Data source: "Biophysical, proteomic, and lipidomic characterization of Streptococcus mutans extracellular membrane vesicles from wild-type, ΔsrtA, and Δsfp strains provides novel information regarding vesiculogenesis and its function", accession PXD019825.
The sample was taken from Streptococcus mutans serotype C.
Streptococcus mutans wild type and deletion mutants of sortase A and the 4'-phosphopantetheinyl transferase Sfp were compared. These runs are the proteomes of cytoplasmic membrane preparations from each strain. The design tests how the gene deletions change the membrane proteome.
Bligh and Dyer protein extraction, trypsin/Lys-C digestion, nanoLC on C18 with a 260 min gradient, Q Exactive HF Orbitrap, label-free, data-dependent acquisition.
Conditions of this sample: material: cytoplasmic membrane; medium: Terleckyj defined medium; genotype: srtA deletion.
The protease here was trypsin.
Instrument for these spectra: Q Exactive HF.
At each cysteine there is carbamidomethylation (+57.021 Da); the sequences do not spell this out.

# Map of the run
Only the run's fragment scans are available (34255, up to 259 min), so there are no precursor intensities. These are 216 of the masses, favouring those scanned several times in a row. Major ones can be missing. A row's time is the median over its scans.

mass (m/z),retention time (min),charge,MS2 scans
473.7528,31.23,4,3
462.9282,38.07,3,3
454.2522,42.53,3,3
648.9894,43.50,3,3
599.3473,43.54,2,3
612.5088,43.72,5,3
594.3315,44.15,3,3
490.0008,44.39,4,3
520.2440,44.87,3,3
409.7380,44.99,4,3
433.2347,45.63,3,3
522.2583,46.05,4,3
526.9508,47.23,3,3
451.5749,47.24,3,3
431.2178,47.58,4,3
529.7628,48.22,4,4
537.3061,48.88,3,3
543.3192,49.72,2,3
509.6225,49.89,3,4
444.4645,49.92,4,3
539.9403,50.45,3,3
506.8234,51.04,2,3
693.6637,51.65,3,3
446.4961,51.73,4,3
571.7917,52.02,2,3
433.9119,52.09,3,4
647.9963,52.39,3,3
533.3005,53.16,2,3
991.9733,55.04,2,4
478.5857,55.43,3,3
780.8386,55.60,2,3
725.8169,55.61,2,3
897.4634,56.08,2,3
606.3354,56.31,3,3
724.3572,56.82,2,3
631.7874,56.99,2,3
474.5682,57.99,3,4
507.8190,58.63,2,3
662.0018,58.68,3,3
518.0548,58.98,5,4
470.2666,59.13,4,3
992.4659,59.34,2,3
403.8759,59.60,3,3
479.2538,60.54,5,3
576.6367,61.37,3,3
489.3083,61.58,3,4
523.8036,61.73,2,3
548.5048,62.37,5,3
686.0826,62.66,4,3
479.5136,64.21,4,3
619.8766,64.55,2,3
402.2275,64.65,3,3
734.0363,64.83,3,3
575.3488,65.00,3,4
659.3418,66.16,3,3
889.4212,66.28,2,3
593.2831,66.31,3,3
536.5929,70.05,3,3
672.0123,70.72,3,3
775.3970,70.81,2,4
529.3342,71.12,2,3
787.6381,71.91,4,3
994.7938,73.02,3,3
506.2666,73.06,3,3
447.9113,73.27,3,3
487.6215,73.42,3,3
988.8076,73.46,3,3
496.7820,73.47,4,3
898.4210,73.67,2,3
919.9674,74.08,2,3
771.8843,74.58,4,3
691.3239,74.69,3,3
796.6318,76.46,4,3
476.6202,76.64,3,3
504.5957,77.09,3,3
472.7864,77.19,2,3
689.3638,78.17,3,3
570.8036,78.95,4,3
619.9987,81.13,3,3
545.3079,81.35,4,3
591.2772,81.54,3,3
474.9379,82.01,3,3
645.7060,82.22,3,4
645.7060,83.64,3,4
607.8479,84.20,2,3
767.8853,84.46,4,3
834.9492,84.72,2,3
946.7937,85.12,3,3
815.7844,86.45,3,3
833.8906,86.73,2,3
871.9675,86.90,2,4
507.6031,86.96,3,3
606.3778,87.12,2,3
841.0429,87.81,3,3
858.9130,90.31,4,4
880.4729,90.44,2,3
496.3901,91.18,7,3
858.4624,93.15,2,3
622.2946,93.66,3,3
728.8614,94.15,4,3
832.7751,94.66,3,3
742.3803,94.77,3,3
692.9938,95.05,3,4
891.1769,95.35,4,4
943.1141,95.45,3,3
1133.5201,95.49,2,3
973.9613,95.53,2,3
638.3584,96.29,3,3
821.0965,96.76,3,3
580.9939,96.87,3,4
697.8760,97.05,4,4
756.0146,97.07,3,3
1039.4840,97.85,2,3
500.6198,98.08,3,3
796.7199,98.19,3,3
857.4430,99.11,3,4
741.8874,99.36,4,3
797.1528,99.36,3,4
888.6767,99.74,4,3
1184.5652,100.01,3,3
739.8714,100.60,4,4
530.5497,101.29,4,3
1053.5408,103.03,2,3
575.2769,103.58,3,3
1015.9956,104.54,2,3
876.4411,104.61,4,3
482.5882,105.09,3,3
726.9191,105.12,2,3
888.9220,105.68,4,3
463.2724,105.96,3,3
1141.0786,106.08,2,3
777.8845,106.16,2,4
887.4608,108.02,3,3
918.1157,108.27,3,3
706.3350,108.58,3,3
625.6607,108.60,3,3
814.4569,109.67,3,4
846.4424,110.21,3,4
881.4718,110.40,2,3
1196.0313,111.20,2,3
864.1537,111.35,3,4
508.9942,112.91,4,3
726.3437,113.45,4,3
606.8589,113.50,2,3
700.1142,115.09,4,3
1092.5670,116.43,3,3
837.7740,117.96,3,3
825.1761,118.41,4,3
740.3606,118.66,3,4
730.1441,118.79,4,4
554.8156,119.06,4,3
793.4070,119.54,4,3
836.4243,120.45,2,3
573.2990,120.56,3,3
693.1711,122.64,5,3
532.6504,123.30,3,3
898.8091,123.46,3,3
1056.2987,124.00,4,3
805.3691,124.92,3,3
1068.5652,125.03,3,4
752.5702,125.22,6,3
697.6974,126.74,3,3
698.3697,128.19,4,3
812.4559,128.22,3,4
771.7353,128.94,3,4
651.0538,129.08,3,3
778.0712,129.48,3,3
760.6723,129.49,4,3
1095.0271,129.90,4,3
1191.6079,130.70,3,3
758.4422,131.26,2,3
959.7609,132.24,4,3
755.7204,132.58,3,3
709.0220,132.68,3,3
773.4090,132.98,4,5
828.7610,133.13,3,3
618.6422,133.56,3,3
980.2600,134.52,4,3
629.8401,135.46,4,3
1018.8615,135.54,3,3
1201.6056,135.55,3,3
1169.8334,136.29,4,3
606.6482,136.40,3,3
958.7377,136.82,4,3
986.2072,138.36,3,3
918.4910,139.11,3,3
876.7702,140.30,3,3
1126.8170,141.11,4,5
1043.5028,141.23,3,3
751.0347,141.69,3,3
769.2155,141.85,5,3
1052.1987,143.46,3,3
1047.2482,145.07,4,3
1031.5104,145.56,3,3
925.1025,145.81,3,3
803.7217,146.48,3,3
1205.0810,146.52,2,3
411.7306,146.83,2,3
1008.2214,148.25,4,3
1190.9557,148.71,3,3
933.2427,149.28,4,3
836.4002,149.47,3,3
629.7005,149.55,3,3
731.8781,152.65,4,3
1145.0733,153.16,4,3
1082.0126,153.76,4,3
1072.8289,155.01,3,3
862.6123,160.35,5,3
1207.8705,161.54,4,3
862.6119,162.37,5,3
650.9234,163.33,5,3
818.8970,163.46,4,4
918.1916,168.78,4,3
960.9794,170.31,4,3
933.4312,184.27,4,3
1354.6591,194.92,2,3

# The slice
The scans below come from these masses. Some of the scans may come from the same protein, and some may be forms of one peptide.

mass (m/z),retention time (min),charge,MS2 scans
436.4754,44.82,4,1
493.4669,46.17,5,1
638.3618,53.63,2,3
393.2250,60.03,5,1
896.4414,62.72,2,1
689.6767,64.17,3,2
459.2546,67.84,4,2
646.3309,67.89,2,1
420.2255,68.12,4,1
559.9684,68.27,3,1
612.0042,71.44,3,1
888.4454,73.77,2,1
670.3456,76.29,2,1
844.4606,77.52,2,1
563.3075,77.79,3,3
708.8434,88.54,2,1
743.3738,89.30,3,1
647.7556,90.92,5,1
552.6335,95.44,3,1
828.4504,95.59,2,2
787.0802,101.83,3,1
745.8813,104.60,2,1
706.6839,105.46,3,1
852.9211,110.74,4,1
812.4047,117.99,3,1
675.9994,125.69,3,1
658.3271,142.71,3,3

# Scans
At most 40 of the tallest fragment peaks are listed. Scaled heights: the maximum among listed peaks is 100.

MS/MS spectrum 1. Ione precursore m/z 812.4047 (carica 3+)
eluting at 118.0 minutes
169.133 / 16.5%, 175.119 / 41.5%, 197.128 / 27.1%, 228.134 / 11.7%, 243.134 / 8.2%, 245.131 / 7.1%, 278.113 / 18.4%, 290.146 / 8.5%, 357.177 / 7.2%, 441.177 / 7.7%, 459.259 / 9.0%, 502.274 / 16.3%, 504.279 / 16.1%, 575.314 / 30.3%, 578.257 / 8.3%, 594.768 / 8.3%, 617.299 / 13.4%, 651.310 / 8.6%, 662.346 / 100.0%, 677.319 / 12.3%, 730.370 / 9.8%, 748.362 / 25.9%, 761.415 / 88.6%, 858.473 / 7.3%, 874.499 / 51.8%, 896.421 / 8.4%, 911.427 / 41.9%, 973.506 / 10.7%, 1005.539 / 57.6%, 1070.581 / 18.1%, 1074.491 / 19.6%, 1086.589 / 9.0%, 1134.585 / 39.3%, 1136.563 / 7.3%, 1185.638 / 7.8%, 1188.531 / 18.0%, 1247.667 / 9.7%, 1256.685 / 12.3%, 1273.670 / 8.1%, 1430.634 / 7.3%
Peptide: YGNKDVAYYNLEMLVSATLDR
Probability: 0.99
Explained peaks: 175.119 y1; 290.146 y2; 504.279 y4; 575.314 y5; 662.346 y6; 761.415 y7; 874.499 y8; 1005.539 y9; 1134.585 y10; 1247.667 y11; 1136.563 y20^2; 578.257 b5; 677.319 b6; 748.362 b7; 911.427 b8; 1074.491 b9; 1188.531 b10; 594.768 b10^2; 651.310 b11^2; 228.134 NL internal; 243.134 LE internal; 245.131 ML internal; 278.113 YN internal; 357.177 NLE internal; 441.177 YYN internal

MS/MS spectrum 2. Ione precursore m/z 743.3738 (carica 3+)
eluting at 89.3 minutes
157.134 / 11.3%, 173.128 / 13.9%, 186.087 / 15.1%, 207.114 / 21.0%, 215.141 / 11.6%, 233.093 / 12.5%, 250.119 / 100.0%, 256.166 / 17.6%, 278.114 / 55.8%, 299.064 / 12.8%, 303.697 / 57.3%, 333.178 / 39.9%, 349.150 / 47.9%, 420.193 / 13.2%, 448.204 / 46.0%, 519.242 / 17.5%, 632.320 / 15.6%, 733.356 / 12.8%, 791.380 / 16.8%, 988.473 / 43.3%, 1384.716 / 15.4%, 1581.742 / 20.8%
Peptide: NYAAILPTHEEGWLLAN(+0.98)GEK selected as M+1
Probability: 0.55
Explained peaks: 333.178 y3; 448.204 y4; 519.242 y5; 632.320 y6; 1581.742 y14; 791.380 y14^2; 278.114 b2; 349.150 b3; 420.193 b4; 250.119 a2; 256.166 AAI internal

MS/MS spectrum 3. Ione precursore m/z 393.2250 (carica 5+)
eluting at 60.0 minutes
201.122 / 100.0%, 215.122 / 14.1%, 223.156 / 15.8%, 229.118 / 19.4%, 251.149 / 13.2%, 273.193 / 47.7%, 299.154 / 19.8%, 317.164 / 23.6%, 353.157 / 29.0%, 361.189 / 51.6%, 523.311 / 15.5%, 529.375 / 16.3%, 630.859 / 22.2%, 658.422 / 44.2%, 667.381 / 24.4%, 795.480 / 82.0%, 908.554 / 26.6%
Peptide: KTMLDLTNHIHELLRK
Probability: 0.90
Explained peaks: 529.375 y4; 658.422 y5; 795.480 y6; 523.311 y8^2; 630.859 y10^2; 361.189 b3; 201.122 LD-CO internal; 223.156 HI-CO internal; 229.118 LD internal; 251.149 HI internal; 353.157 TNH internal

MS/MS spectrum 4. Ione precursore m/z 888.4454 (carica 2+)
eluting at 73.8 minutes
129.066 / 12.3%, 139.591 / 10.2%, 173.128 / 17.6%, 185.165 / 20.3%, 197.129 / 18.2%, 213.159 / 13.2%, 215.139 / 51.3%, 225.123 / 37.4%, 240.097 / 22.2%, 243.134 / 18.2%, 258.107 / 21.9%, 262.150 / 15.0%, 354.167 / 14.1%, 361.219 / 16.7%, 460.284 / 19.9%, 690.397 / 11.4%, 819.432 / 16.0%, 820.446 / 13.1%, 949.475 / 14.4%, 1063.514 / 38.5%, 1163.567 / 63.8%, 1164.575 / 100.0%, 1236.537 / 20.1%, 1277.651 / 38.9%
Peptide: EIEQLTNEEMVVVSR
Probability: 0.99
Explained peaks: 262.150 y2; 361.219 y3; 460.284 y4; 690.397 y6; 819.432 y7; 1163.567 y10; 243.134 b2; 225.123 b2-H2O; 354.167 b3-H2O; 215.139 a2; 240.097 EQ-H2O internal; 258.107 EQ internal

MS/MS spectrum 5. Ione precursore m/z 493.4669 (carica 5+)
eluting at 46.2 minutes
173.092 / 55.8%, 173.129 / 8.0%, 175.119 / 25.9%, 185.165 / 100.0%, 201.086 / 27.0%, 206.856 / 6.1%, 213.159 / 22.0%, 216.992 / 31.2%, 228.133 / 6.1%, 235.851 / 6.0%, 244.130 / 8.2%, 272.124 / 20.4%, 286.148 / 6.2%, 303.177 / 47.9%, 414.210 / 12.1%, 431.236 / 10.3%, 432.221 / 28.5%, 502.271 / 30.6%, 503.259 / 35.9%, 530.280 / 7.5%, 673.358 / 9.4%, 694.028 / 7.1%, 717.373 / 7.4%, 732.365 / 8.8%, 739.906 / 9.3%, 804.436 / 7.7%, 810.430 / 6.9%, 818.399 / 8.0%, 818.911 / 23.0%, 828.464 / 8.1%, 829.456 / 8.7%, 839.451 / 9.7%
Peptide: IVTAAEAEAEKDRLHGVGIAQ(+0.98)QR
Probability: 0.80
Could also be: IVTAAEAEAEKDRLHGVGIAQQ(+0.98)R (0.05)
Explained peaks under the best match: 175.119 y1; 303.177 y2; 432.221 y3; 503.259 y4; 673.358 y6; 829.456 y8; 739.906 y13^2; 804.436 y14^2; 717.373 y20^3; 213.159 b2; 286.148 y2-NH3; 414.210 y3-H2O; 185.165 a2; 173.092 TA internal; 201.086 AE internal; 244.130 KD internal; 272.124 AAE internal

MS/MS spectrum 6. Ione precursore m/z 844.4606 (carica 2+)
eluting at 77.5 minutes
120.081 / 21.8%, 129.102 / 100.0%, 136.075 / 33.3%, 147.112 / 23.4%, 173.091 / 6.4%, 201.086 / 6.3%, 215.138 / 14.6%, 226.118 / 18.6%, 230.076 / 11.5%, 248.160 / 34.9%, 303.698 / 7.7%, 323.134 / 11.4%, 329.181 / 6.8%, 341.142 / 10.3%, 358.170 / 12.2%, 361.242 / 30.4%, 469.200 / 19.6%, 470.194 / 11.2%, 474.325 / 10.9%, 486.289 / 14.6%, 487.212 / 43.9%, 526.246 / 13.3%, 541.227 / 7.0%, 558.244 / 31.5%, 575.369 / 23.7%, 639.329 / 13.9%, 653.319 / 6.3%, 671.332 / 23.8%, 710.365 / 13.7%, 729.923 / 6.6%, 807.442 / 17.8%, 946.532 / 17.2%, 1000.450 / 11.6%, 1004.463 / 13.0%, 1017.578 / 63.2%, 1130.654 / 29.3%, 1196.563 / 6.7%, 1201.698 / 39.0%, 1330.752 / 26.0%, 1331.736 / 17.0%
Peptide: NDKEAIAEEITILTK
Probability: 0.99
Explained peaks: 147.112 y1; 248.160 y2; 361.242 y3; 474.325 y4; 575.369 y5; 946.532 y8; 1017.578 y9; 1130.654 y10; 1201.698 y11; 1330.752 y12; 729.923 y13^2; 230.076 b2; 358.170 b3; 487.212 b4; 558.244 b5; 671.332 b6; 1000.450 b9; 129.102 y1-H2O; 341.142 b3-NH3; 469.200 b4-H2O; 470.194 b4-NH3; 541.227 b5-NH3; 653.319 b6-H2O; 1196.563 b11-H2O; 173.091 EA-CO internal; 201.086 EA internal; 215.138 IT internal; 329.181 KEA internal

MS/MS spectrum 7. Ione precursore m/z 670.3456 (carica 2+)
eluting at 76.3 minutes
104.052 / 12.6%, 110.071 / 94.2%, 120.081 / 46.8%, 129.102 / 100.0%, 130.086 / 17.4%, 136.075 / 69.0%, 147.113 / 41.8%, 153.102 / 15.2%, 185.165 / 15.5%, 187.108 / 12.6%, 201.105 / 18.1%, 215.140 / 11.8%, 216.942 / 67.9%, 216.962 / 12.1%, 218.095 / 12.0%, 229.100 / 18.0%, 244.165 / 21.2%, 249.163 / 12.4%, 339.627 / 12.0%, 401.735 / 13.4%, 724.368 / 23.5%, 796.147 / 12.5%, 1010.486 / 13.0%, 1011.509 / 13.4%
Peptide: no reliable match

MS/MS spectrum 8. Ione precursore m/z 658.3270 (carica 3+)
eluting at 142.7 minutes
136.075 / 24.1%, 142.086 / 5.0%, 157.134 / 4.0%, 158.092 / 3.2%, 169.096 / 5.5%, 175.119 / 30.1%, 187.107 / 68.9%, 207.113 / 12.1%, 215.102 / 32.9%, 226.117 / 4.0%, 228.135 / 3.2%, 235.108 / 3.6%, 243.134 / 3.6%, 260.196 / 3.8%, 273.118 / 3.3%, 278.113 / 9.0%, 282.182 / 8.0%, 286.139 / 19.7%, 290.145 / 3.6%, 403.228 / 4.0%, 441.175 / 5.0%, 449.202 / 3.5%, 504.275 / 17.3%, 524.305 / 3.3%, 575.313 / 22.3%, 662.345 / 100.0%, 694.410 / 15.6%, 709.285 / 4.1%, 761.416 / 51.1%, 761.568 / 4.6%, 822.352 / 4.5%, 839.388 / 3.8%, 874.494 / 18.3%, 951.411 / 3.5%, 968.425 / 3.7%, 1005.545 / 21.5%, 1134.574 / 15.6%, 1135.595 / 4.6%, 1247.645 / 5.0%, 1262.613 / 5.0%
Relative to scan 1, the neutral mass is about 462.23 Da lighter. The peaks in common include that scan's y4, y5, y6, y7, y8, y9, y10 and y11. Moved by the same mass: scan 1's b8 to 449.202 (b4 here).
Peptide: DVAYYNLEMLVSATLDR
Probability: 0.99
Explained peaks: 175.119 y1; 290.145 y2; 403.228 y3; 504.275 y4; 575.313 y5; 662.345 y6; 761.416 y7; 874.494 y8; 1005.545 y9; 1134.574 y10; 1247.645 y11; 215.102 b2; 286.139 b3; 449.202 b4; 839.388 b7; 968.425 b8; 158.092 y1-NH3; 273.118 y2-NH3; 709.285 b6-NH3; 822.352 b7-NH3; 951.411 b8-NH3; 187.107 a2; 207.113 AY-CO internal; 228.135 NL internal; 235.108 AY internal; 243.134 LE internal; 278.113 YN internal; 441.175 YYN internal; 136.075 imm Y

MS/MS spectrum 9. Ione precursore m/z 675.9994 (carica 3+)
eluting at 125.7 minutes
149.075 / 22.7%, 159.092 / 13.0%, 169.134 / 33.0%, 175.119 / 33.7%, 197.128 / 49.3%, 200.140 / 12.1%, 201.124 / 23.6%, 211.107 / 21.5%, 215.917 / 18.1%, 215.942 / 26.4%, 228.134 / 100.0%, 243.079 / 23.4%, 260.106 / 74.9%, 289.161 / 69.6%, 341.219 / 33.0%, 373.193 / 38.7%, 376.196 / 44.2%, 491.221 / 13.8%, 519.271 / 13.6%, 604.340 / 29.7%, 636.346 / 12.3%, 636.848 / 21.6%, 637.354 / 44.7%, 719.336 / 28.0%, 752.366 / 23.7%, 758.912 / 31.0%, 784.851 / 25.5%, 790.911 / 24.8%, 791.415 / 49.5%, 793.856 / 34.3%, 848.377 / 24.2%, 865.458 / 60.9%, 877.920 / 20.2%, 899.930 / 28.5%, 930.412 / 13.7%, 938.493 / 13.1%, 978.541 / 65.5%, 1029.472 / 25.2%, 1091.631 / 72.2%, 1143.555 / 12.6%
Peptide: VQIVPLFETIEDLDNSR, carrying a calcium ion in place of two protons (+37.947 Da) at an undetermined site
Probability: 0.90
Explained peaks: 175.119 y1; 376.196 y3; 491.221 y4; 719.336 y6; 848.377 y7; 793.856 y13^2; 899.930 y15^2; 228.134 b2; 341.219 b3; 784.851 y13-H2O^2; 211.107 b2-NH3; 200.140 a2

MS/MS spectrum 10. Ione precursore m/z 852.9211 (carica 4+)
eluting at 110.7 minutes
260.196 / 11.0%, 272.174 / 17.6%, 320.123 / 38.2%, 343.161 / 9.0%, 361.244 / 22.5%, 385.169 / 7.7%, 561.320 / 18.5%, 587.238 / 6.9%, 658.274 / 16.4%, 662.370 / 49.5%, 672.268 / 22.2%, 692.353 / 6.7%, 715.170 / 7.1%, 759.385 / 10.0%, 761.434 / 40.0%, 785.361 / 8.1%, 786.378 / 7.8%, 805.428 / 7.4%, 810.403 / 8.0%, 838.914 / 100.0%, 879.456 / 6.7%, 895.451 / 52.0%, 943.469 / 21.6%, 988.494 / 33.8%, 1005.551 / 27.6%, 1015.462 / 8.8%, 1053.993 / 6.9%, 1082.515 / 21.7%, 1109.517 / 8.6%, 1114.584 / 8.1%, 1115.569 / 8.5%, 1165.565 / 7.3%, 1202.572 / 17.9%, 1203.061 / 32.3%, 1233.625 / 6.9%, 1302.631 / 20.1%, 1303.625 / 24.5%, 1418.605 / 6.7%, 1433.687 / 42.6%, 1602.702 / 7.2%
Peptide: GFDLGNAKPITMGMWIGGDRDGNPFVTAETLK
Probability: 0.90
Explained peaks: 260.196 y2; 361.244 y3; 561.320 y5; 662.370 y6; 761.434 y7; 1005.551 y9; 838.914 y16^2; 988.494 y18^2; 1082.515 y20^2; 1303.625 y24^2; 320.123 b3; 1114.584 b11; 1302.631 b13; 1433.687 b14; 810.403 b15^2; 895.451 b17^2; 1202.572 b23^2; 587.238 b6-NH3; 658.274 b7-NH3; 786.378 b8-NH3; 343.161 IGGD internal

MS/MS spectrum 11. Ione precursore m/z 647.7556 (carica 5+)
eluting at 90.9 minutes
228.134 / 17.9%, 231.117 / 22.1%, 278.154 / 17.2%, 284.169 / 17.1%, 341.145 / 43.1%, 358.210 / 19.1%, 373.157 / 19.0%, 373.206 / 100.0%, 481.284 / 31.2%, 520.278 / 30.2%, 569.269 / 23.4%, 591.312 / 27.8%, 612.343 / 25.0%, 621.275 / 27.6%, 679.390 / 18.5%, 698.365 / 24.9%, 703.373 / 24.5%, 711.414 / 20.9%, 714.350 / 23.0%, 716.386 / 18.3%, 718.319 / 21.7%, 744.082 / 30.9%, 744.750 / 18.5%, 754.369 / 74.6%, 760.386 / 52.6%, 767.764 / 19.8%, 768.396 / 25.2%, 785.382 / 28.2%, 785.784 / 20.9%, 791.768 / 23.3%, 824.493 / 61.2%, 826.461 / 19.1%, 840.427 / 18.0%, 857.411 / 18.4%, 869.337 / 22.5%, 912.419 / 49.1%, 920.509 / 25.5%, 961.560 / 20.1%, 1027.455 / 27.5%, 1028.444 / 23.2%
Peptide: TIISETAFAASTQESRPILTGVHLVLTNHK
Probability: 0.90
Explained peaks: 284.169 y2; 612.343 y5; 711.414 y6; 824.493 y7; 961.560 y8; 481.284 y8^2; 744.082 y20^3; 767.764 y21^3; 716.386 b7; 698.365 b7-H2O

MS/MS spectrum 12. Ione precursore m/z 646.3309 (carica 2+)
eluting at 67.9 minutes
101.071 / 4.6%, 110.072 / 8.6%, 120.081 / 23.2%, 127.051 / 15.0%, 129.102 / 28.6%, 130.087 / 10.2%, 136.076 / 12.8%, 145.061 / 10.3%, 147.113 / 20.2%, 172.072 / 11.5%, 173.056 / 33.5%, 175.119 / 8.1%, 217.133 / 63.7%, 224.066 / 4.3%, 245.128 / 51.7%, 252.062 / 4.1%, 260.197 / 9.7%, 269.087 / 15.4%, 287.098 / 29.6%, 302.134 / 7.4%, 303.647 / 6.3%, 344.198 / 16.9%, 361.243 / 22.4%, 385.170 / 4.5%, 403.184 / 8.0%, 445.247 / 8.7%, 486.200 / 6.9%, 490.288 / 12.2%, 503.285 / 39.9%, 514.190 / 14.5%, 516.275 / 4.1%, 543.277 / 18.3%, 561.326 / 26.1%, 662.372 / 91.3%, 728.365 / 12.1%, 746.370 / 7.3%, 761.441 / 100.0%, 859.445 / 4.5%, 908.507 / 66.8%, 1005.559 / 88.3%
Compared with scan 10, this peptide measures about 2117.01 Da lighter. The peaks in common include scan 10's y2, y3, y5, y6, y7 and y9.
Peptide: DGNPFVTAETLK
Probability: 0.99
Explained peaks: 147.113 y1; 260.197 y2; 361.243 y3; 490.288 y4; 561.326 y5; 662.372 y6; 761.441 y7; 908.507 y8; 1005.559 y9; 503.285 y9^2; 173.056 b2; 287.098 b3; 129.102 y1-H2O; 130.087 y1-NH3; 269.087 b3-H2O; 514.190 b5-NH3; 145.061 a2; 172.072 GN internal; 217.133 PF-CO internal; 245.128 PF internal; 302.134 TAE internal; 344.198 PFV internal; 403.184 TAET internal; 445.247 PFVT internal; 120.081 imm F

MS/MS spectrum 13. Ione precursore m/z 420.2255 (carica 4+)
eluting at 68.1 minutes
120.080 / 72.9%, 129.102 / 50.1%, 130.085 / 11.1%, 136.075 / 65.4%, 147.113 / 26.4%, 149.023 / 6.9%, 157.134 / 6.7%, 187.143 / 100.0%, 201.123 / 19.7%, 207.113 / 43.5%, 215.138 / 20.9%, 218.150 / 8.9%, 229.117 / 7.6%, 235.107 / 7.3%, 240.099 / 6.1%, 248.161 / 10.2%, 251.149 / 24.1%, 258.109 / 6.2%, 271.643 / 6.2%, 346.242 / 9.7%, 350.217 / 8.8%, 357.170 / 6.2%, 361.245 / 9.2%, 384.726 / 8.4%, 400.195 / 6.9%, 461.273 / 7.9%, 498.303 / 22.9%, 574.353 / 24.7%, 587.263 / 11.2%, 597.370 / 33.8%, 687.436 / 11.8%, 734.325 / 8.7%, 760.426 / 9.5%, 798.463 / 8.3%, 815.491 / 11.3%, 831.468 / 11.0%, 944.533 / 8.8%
Peptide: LKDDDFIAYVHLTK
Probability: 0.99
Explained peaks: 147.113 y1; 248.161 y2; 361.245 y3; 498.303 y4; 597.370 y5; 760.426 y6; 831.468 y7; 587.263 b5; 734.325 b6; 129.102 y1-H2O; 130.085 y1-NH3; 187.143 LT-CO internal; 207.113 AY-CO internal; 215.138 LT internal; 235.107 AY internal; 251.149 HL internal; 350.217 VHL internal; 400.195 YVH internal; 120.080 imm F; 136.075 imm Y

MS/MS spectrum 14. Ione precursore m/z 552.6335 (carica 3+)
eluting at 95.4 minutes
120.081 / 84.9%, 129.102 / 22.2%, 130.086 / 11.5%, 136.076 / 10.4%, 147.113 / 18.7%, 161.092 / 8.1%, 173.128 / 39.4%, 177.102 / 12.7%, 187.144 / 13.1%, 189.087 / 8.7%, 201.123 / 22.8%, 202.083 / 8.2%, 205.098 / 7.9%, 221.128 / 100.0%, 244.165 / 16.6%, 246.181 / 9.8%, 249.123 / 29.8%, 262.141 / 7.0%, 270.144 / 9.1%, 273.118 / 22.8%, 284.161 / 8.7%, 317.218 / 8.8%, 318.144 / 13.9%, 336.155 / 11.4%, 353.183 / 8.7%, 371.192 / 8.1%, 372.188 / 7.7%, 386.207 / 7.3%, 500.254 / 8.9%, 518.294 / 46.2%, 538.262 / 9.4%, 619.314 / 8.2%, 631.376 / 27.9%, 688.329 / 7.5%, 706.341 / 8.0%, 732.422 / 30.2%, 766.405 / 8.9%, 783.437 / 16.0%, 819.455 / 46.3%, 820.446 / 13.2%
Peptide: TFSLSTSLSTISNAVK
Probability: 0.99
Explained peaks: 147.113 y1; 246.181 y2; 317.218 y3; 518.294 y5; 631.376 y6; 732.422 y7; 819.455 y8; 249.123 b2; 336.155 b3; 129.102 y1-H2O; 130.086 y1-NH3; 318.144 b3-H2O; 619.314 b6-H2O; 706.341 b7-H2O; 221.128 a2; 161.092 ST-CO internal; 173.128 SL-CO internal; 189.087 ST internal; 201.123 SL internal; 202.083 SN internal; 273.118 SNA internal; 372.188 SNAV internal; 120.081 imm F

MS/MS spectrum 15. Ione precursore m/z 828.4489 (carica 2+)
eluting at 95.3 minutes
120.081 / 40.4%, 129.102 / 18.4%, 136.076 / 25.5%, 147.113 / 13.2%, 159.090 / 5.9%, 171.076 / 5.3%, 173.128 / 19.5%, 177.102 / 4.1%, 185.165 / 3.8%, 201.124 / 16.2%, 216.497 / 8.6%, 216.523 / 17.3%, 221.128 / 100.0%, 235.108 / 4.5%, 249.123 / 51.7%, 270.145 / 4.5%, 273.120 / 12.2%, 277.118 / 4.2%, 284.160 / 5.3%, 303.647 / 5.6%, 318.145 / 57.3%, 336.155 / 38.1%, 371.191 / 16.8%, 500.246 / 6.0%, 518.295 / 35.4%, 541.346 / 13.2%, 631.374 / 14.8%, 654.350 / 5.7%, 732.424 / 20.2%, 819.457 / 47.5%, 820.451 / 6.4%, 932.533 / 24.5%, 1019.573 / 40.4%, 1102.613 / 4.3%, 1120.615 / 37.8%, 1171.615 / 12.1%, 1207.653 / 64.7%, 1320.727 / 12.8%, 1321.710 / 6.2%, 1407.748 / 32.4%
Same neutral mass as scan 14, at another charge and at about the same time. Recurring here: scan 14's b2, b3, y1, y5, y6, y7 and y8.
Peptide: TFSLSTSLSTISNAVK
Probability: 0.99
Explained peaks: 147.113 y1; 518.295 y5; 631.374 y6; 732.424 y7; 819.457 y8; 932.533 y9; 1019.573 y10; 1120.615 y11; 1207.653 y12; 1320.727 y13; 249.123 b2; 336.155 b3; 129.102 y1-H2O; 1102.613 y11-H2O; 318.145 b3-H2O; 221.128 a2; 173.128 SL-CO internal; 201.124 SL internal; 235.108 FS internal; 273.120 SNA internal; 120.081 imm F

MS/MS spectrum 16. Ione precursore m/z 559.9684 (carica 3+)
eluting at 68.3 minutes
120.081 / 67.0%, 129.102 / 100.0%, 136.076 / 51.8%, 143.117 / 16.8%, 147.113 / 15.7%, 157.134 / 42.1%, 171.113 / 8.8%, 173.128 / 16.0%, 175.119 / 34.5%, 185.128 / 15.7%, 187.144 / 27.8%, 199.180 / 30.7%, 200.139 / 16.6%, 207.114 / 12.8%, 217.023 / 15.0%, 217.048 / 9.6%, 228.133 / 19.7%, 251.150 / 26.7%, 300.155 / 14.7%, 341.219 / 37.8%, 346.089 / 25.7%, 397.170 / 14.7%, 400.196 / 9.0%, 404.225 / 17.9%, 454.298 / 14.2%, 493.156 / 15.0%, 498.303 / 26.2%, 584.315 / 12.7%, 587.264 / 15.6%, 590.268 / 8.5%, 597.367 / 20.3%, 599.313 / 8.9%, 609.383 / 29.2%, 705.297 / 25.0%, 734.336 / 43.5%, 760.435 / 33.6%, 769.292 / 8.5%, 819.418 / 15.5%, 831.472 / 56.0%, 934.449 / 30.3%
Same neutral mass as scan 13, in a different charge state and at about the same time. The peaks in common include that scan's b5, b6, y1, y4, y5, y6 and y7.
Peptide: LKDDDFIAYVHLTK
Probability: 0.99
Explained peaks: 147.113 y1; 498.303 y4; 597.367 y5; 760.435 y6; 831.472 y7; 587.264 b5; 734.336 b6; 129.102 y1-H2O; 346.089 DDD internal; 400.196 YVH internal; 493.156 DDDF internal; 120.081 imm F; 136.076 imm Y

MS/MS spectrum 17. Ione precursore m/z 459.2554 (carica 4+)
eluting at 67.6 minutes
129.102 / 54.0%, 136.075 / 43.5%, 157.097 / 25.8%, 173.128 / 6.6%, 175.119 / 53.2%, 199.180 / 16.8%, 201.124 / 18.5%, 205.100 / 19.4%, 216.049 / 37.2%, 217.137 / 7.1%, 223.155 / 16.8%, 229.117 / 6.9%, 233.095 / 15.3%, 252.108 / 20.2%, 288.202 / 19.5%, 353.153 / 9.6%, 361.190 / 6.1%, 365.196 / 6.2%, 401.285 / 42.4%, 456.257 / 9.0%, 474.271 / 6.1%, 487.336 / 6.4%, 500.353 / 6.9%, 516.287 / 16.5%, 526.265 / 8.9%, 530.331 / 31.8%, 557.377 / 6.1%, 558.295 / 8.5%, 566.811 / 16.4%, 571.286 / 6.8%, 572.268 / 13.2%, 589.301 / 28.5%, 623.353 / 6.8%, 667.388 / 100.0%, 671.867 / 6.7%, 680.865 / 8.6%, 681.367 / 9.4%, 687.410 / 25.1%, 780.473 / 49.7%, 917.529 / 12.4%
Relative to scan 3, the neutral mass is about 128.10 Da lighter. Shared peaks include that scan's b3. Shifted by that mass, divided by the ion's charge: scan 3's y4 to 401.285 (y3 here), y5 to 530.331 (y4 here), y6 to 667.388 (y5 here), y10^2 to 566.811 (y9^2 here).
Peptide: KTMLDLTNHIHELLR
Probability: 0.99
Explained peaks: 175.119 y1; 288.202 y2; 401.285 y3; 530.331 y4; 667.388 y5; 780.473 y6; 917.529 y7; 516.287 y8^2; 566.811 y9^2; 623.353 y10^2; 680.865 y11^2; 361.190 b3; 474.271 b4; 589.301 b5; 558.295 y9-NH3^2; 671.867 y11-H2O^2; 456.257 b4-H2O; 571.286 b5-H2O; 572.268 b5-NH3; 201.124 LD-CO internal; 205.100 TM-CO internal; 229.117 LD internal; 233.095 TM internal; 252.108 NH internal; 353.153 TNH internal; 681.367 y11^2 iso1

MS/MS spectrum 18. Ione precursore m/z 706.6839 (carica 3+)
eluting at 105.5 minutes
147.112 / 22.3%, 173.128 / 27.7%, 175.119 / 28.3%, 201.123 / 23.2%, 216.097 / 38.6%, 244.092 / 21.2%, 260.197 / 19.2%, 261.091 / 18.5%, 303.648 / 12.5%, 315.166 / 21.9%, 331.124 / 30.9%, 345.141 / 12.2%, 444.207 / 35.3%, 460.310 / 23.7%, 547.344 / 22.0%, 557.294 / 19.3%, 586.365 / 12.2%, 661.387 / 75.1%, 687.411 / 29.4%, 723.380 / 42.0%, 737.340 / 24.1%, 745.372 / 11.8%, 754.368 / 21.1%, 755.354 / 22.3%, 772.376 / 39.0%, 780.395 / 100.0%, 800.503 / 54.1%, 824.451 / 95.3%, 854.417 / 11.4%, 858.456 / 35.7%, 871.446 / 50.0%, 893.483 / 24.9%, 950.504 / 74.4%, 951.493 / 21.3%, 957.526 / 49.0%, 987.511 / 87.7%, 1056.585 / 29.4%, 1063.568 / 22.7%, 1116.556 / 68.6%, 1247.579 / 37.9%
Peptide: VTNEITNVMEYYNSSLIK
Probability: 0.99
Explained peaks: 147.112 y1; 260.197 y2; 460.310 y4; 547.344 y5; 661.387 y6; 824.451 y7; 987.511 y8; 1116.556 y9; 1247.579 y10; 201.123 b2; 315.166 b3; 444.207 b4; 557.294 b5; 772.376 b7; 871.446 b8; 754.368 b7-H2O; 755.354 b7-NH3; 854.417 b8-NH3; 173.128 a2; 216.097 TN internal; 244.092 NE internal; 261.091 ME internal; 345.141 TNE internal
Probable second peptide in the scan: IKSDSDVLVVIGIGGSYLGAR (3+), giving 175.119 y1; 723.380 y7; 745.372 b7; 780.395 y8; 858.456 b8; 893.483 y9; 950.504 y10; 957.526 b9; 1056.585 b10

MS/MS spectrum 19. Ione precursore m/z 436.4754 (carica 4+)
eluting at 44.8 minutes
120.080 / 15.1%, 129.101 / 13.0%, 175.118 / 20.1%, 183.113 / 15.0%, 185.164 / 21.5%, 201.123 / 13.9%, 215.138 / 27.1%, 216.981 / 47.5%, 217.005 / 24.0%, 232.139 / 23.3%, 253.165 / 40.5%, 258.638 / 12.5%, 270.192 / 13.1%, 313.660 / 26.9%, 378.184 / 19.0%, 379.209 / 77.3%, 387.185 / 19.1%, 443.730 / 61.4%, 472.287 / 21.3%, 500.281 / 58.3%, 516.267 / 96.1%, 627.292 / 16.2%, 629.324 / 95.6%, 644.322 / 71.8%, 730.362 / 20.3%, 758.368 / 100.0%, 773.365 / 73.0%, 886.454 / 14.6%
Peptide: IRTEEEVLEQHFGR
Probability: 0.99
Explained peaks: 175.118 y1; 232.139 y2; 379.209 y3; 516.267 y4; 258.638 y4^2; 644.322 y5; 773.365 y6; 387.185 y6^2; 886.454 y7; 443.730 y7^2; 270.192 b2; 500.281 b4; 629.324 b5; 758.368 b6; 627.292 y5-NH3; 378.184 y6-H2O^2; 253.165 b2-NH3; 472.287 a4; 120.080 imm F

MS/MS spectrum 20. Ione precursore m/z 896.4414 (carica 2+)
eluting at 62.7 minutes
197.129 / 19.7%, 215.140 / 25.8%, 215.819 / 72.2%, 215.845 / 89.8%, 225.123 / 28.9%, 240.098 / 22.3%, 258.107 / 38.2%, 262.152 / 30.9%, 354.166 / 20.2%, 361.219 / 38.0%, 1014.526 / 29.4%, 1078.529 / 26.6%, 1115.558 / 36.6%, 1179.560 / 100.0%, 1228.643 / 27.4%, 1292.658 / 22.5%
Against scan 4, this peptide measures about 15.99 Da heavier. Recurring here: scan 4's y2 and y3. Moved by the same mass: scan 4's y10 to 1179.560.
Peptide: EIEQLTNEEM(+15.99)VVVSR
Probability: 0.90
Explained peaks: 262.152 y2; 361.219 y3; 1078.529 y9; 1179.560 y10; 1292.658 y11; 1014.526 y9-CH4SO; 225.123 b2-H2O; 354.166 b3-H2O; 215.140 a2; 240.098 EQ-H2O internal; 258.107 EQ internal

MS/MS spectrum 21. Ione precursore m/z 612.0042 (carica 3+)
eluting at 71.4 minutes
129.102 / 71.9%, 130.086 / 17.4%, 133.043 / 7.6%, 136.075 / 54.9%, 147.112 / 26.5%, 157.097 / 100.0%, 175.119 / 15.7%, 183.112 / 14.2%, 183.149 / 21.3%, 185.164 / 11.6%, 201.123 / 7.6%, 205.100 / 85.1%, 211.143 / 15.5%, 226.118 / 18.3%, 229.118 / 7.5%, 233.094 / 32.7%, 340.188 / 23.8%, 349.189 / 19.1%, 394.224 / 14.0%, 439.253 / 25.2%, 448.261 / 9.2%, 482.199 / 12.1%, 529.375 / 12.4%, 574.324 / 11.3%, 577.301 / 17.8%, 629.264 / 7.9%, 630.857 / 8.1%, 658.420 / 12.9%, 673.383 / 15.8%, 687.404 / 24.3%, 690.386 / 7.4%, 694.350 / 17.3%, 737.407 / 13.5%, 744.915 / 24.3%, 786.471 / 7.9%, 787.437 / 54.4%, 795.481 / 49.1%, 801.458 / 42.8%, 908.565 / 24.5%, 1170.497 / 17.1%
Compared with scan 3, this peptide measures about 128.10 Da lighter. Recurring here: scan 3's y4, y5, y6 and y10^2. Moved by the same mass: that scan's b3 to 233.094 (b2 here).
Peptide: TMLDLTNHIHELLRK
Probability: 0.99
Explained peaks: 147.112 y1; 529.375 y4; 658.420 y5; 795.481 y6; 908.565 y7; 630.857 y10^2; 687.404 y11^2; 744.915 y12^2; 801.458 y13^2; 233.094 b2; 129.102 y1-H2O; 130.086 y1-NH3; 205.100 a2
Probable second peptide in the scan: EKYFEGCMPIEVMAK (3+), giving 349.189 y3; 577.301 y5; 690.386 y6; 787.437 y7

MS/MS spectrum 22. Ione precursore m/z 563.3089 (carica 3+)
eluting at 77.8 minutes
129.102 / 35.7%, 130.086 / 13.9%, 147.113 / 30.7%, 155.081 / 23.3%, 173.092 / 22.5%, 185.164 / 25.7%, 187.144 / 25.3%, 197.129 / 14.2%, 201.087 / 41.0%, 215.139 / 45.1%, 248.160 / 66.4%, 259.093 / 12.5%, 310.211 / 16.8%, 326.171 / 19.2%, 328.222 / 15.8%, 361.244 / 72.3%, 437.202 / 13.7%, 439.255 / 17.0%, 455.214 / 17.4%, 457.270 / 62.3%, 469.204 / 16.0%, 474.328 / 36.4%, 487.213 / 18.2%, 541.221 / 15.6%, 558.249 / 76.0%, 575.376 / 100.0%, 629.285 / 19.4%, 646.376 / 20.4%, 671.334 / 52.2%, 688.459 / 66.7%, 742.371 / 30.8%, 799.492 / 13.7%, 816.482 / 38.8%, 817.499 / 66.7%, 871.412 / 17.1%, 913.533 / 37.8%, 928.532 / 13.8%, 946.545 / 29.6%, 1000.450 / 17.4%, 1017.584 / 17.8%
Same neutral mass as scan 6, in a different charge state and at about the same time. Recurring here: scan 6's b9, y1, y2, y3, y4, y5, y8 and y9.
Peptide: NDKEAIAEEITILTK
Probability: 0.99
Explained peaks: 147.113 y1; 248.160 y2; 361.244 y3; 474.328 y4; 575.376 y5; 688.459 y6; 817.499 y7; 946.545 y8; 1017.584 y9; 487.213 b4; 558.249 b5; 671.334 b6; 742.371 b7; 871.412 b8; 1000.450 b9; 129.102 y1-H2O; 130.086 y1-NH3; 799.492 y7-H2O; 928.532 y8-H2O; 469.204 b4-H2O; 541.221 b5-NH3; 173.092 EA-CO internal; 187.144 IT-CO internal; 197.129 IT-H2O internal; 201.087 EA internal; 215.139 IT internal; 259.093 EE internal; 310.211 ITI-H2O internal; 328.222 ITI internal

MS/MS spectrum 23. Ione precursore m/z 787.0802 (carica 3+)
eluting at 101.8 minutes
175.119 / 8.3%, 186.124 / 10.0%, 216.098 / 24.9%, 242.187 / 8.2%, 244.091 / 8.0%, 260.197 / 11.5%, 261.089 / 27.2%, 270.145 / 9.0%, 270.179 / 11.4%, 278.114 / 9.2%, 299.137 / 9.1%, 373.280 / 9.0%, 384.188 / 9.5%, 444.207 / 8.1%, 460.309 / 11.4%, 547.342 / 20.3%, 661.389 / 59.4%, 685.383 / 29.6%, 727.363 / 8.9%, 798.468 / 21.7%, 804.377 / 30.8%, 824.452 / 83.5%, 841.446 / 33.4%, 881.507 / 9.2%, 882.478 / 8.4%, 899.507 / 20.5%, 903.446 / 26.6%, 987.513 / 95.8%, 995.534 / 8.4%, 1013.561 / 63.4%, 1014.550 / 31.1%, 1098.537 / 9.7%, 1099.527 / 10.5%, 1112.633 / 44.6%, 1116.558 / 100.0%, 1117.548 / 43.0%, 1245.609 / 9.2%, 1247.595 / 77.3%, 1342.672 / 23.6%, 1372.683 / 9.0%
Relative to scan 18, this peptide measures about 241.19 Da heavier. Shared peaks include that scan's y2, y4, y5, y6, y7, y8, y9 and y10. Shifted by that mass: that scan's b4 to 685.383 (b6 here), b5 to 798.468 (b7 here), b7 to 1013.561 (b9 here), b8 to 1112.633 (b10 here).
Peptide: LKVTNEITNVMEYYNSSLIK
Probability: 0.99
Explained peaks: 260.197 y2; 373.280 y3; 460.309 y4; 547.342 y5; 661.389 y6; 824.452 y7; 987.513 y8; 1116.558 y9; 1247.595 y10; 242.187 b2; 685.383 b6; 798.468 b7; 899.507 b8; 1013.561 b9; 1112.633 b10; 1098.537 y9-H2O; 1099.527 y9-NH3; 881.507 b8-H2O; 882.478 b8-NH3; 995.534 b9-H2O; 216.098 TN internal; 244.091 NE internal; 261.089 ME internal; 278.114 YN internal; 444.207 VTNE internal

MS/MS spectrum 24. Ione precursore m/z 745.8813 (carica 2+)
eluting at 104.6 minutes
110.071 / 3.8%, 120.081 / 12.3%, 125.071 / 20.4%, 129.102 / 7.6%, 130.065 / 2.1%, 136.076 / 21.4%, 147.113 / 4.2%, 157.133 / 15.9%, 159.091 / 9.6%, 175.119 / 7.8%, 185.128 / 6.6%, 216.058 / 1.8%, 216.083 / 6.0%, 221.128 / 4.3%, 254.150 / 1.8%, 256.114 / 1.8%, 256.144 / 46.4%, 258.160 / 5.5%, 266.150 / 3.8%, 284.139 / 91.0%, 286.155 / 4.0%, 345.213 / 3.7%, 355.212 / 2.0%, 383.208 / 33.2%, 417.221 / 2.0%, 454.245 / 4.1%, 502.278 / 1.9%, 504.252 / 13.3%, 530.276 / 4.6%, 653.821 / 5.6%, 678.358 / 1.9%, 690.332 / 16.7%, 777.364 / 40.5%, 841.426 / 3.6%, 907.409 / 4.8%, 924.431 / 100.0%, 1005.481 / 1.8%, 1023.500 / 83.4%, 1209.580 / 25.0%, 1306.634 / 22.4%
Peptide: AIPWVFSWSQNR
Probability: 0.99
Explained peaks: 175.119 y1; 417.221 y3; 504.252 y4; 690.332 y5; 777.364 y6; 924.431 y7; 1023.500 y8; 1209.580 y9; 1306.634 y10; 653.821 y10^2; 185.128 b2; 907.409 y7-NH3; 1005.481 y8-H2O; 157.133 a2; 256.144 PW-CO internal; 258.160 WV-CO internal; 284.139 PW internal; 286.155 WV internal; 383.208 PWV internal; 530.276 PWVF internal; 120.081 imm F; 159.091 imm W

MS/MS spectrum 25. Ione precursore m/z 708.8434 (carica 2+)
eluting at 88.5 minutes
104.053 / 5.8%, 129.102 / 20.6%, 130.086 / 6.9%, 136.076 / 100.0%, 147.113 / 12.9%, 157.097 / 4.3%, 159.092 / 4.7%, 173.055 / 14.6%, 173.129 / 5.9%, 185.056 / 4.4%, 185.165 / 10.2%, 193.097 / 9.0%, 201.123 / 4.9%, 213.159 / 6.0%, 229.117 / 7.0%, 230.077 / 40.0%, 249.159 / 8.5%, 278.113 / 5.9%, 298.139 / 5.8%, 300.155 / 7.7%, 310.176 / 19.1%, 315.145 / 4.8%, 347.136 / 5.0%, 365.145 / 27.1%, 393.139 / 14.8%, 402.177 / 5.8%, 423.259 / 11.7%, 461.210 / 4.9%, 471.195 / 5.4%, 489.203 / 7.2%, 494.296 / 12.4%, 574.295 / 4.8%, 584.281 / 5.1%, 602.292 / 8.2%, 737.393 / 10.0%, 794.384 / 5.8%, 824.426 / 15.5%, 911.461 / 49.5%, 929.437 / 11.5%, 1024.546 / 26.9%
Peptide: DGGYLSSGWALYK
Probability: 0.99
Explained peaks: 147.113 y1; 310.176 y2; 423.259 y3; 494.296 y4; 737.393 y6; 824.426 y7; 911.461 y8; 1024.546 y9; 173.055 b2; 230.077 b3; 393.139 b4; 129.102 y1-H2O; 130.086 y1-NH3; 365.145 a4; 173.129 LS-CO internal; 201.123 LS internal; 278.113 GGY internal; 315.145 GWA internal; 402.177 SGWA internal; 136.076 imm Y; 159.092 imm W

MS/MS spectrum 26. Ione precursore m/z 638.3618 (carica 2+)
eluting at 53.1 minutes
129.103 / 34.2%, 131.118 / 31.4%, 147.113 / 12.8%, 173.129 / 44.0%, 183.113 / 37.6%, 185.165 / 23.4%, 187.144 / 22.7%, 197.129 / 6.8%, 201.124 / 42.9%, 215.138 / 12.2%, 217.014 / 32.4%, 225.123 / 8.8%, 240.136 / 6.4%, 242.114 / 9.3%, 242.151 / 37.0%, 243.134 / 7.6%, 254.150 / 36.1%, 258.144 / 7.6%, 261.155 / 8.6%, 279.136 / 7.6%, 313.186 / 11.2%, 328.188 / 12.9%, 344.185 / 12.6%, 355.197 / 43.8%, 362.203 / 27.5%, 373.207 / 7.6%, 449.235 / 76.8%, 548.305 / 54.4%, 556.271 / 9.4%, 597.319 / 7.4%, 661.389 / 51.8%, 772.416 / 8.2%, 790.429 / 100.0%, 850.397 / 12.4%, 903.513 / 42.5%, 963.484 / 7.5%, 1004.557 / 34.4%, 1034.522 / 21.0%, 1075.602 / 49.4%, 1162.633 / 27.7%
Peptide: LSATIELVSSQK
Probability: 0.99
Explained peaks: 147.113 y1; 362.203 y3; 449.235 y4; 548.305 y5; 661.389 y6; 790.429 y7; 903.513 y8; 1004.557 y9; 1075.602 y10; 1162.633 y11; 201.124 b2; 373.207 b4; 129.103 y1-H2O; 258.144 y2-NH3; 772.416 y7-H2O; 183.113 b2-H2O; 254.150 b3-H2O; 355.197 b4-H2O; 597.319 b6-H2O; 173.129 a2; 187.144 TI-CO internal; 197.129 TI-H2O internal; 215.138 TI internal; 225.123 IE-H2O internal; 243.134 IE internal

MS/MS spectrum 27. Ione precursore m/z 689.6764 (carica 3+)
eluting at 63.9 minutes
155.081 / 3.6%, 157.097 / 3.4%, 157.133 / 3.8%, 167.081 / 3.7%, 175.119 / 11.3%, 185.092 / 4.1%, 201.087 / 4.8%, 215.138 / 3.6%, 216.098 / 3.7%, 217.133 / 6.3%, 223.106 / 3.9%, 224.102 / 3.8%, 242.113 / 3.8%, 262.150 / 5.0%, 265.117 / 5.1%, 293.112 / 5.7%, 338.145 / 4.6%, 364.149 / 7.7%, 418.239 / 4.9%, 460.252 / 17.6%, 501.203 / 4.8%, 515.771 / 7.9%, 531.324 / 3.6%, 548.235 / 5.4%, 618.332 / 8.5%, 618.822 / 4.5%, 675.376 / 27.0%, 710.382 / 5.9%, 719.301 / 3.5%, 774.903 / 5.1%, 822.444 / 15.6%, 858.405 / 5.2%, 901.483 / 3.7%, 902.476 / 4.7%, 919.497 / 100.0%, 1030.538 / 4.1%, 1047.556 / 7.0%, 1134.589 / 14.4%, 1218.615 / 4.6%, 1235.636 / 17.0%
Peptide: GGGPSYEAITSQPFGSIKDR
Probability: 0.99
Explained peaks: 175.119 y1; 418.239 y3; 531.324 y4; 675.376 y6; 822.444 y7; 919.497 y8; 460.252 y8^2; 1047.556 y9; 1134.589 y10; 1235.636 y11; 710.382 y13^2; 774.903 y14^2; 719.301 b8; 901.483 y8-H2O; 902.476 y8-NH3; 1030.538 y9-NH3; 515.771 y9-NH3^2; 1218.615 y11-NH3; 338.145 b5-H2O; 155.081 GP internal; 157.097 PS-CO internal; 167.081 PS-H2O internal; 185.092 PS internal; 201.087 EA internal; 215.138 IT internal; 216.098 SQ internal; 224.102 GPS-H2O internal; 242.113 GPS internal; 265.117 YE-CO internal; 293.112 YE internal; 364.149 YEA internal; 548.235 PSYEA internal

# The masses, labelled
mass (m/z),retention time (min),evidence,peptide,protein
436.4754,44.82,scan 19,IRTEEEVLEQHFGR,Isoprenylcysteine carboxylmethyltransferase family protein (A0AAX1K0X8)
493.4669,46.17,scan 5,IVTAAEAEAEKDRLHGVGIAQ(+0.98)QR (site uncertain),SPFH domain-containing protein (A0AAX1K0Y4)
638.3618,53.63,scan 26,LSATIELVSSQK,ppc
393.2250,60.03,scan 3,KTMLDLTNHIHELLRK,ppc
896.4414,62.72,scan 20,EIEQLTNEEM(+15.99)VVVSR,ppc
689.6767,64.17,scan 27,GGGPSYEAITSQPFGSIKDR,ppc
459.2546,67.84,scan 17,KTMLDLTNHIHELLR,ppc
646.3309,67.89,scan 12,DGNPFVTAETLK,ppc
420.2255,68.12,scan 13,LKDDDFIAYVHLTK,DUF1003 domain-containing protein (A0AAX1K3G9)
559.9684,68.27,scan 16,LKDDDFIAYVHLTK,DUF1003 domain-containing protein (A0AAX1K3G9)
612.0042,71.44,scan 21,TMLDLTNHIHELLRK,ppc
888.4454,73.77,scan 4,EIEQLTNEEMVVVSR,ppc
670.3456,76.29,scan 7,unassigned,-
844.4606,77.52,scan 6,NDKEAIAEEITILTK,ppc
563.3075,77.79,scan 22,NDKEAIAEEITILTK,ppc
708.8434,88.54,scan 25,DGGYLSSGWALYK,ppc
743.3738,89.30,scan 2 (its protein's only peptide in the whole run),NYAAILPTHEEGWLLAN(+0.98)GEK selected as M+1 (uncertain),"ATP-grasp domain-containing protein (A0AAX1K1I8), if the peptide is right (rests on one peptide)"
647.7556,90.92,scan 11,TIISETAFAASTQESRPILTGVHLVLTNHK,dnaN
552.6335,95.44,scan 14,TFSLSTSLSTISNAVK,ppc
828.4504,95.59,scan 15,TFSLSTSLSTISNAVK,ppc
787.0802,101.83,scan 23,LKVTNEITNVMEYYNSSLIK,ppc
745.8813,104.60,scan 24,AIPWVFSWSQNR,ppc
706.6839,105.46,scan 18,VTNEITNVMEYYNSSLIK,ppc
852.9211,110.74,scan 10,GFDLGNAKPITMGMWIGGDRDGNPFVTAETLK,ppc
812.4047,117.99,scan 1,YGNKDVAYYNLEMLVSATLDR,ppc
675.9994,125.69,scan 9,"VQIVPLFETIEDLDNSR, carrying a calcium ion in place of two protons (+37.947 Da) at an undetermined site",ppc
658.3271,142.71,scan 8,DVAYYNLEMLVSATLDR,ppc

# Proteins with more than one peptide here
- Scans 1, 3, 4, 6, 8, 9, 10, 12, 14, 15, 17, 18, 20, 21, 22, 23, 24, 25, 26 and 27: 17 peptides of Phosphoenolpyruvate carboxylase (ppc, Q8DV10). These scans cover residues 10-24, 60-74, 109-120, 145-160, 196-215, 232-263, 287-302, 520-536, 571-583, 612-631, 645-665 and 741-752 of its 907 residues.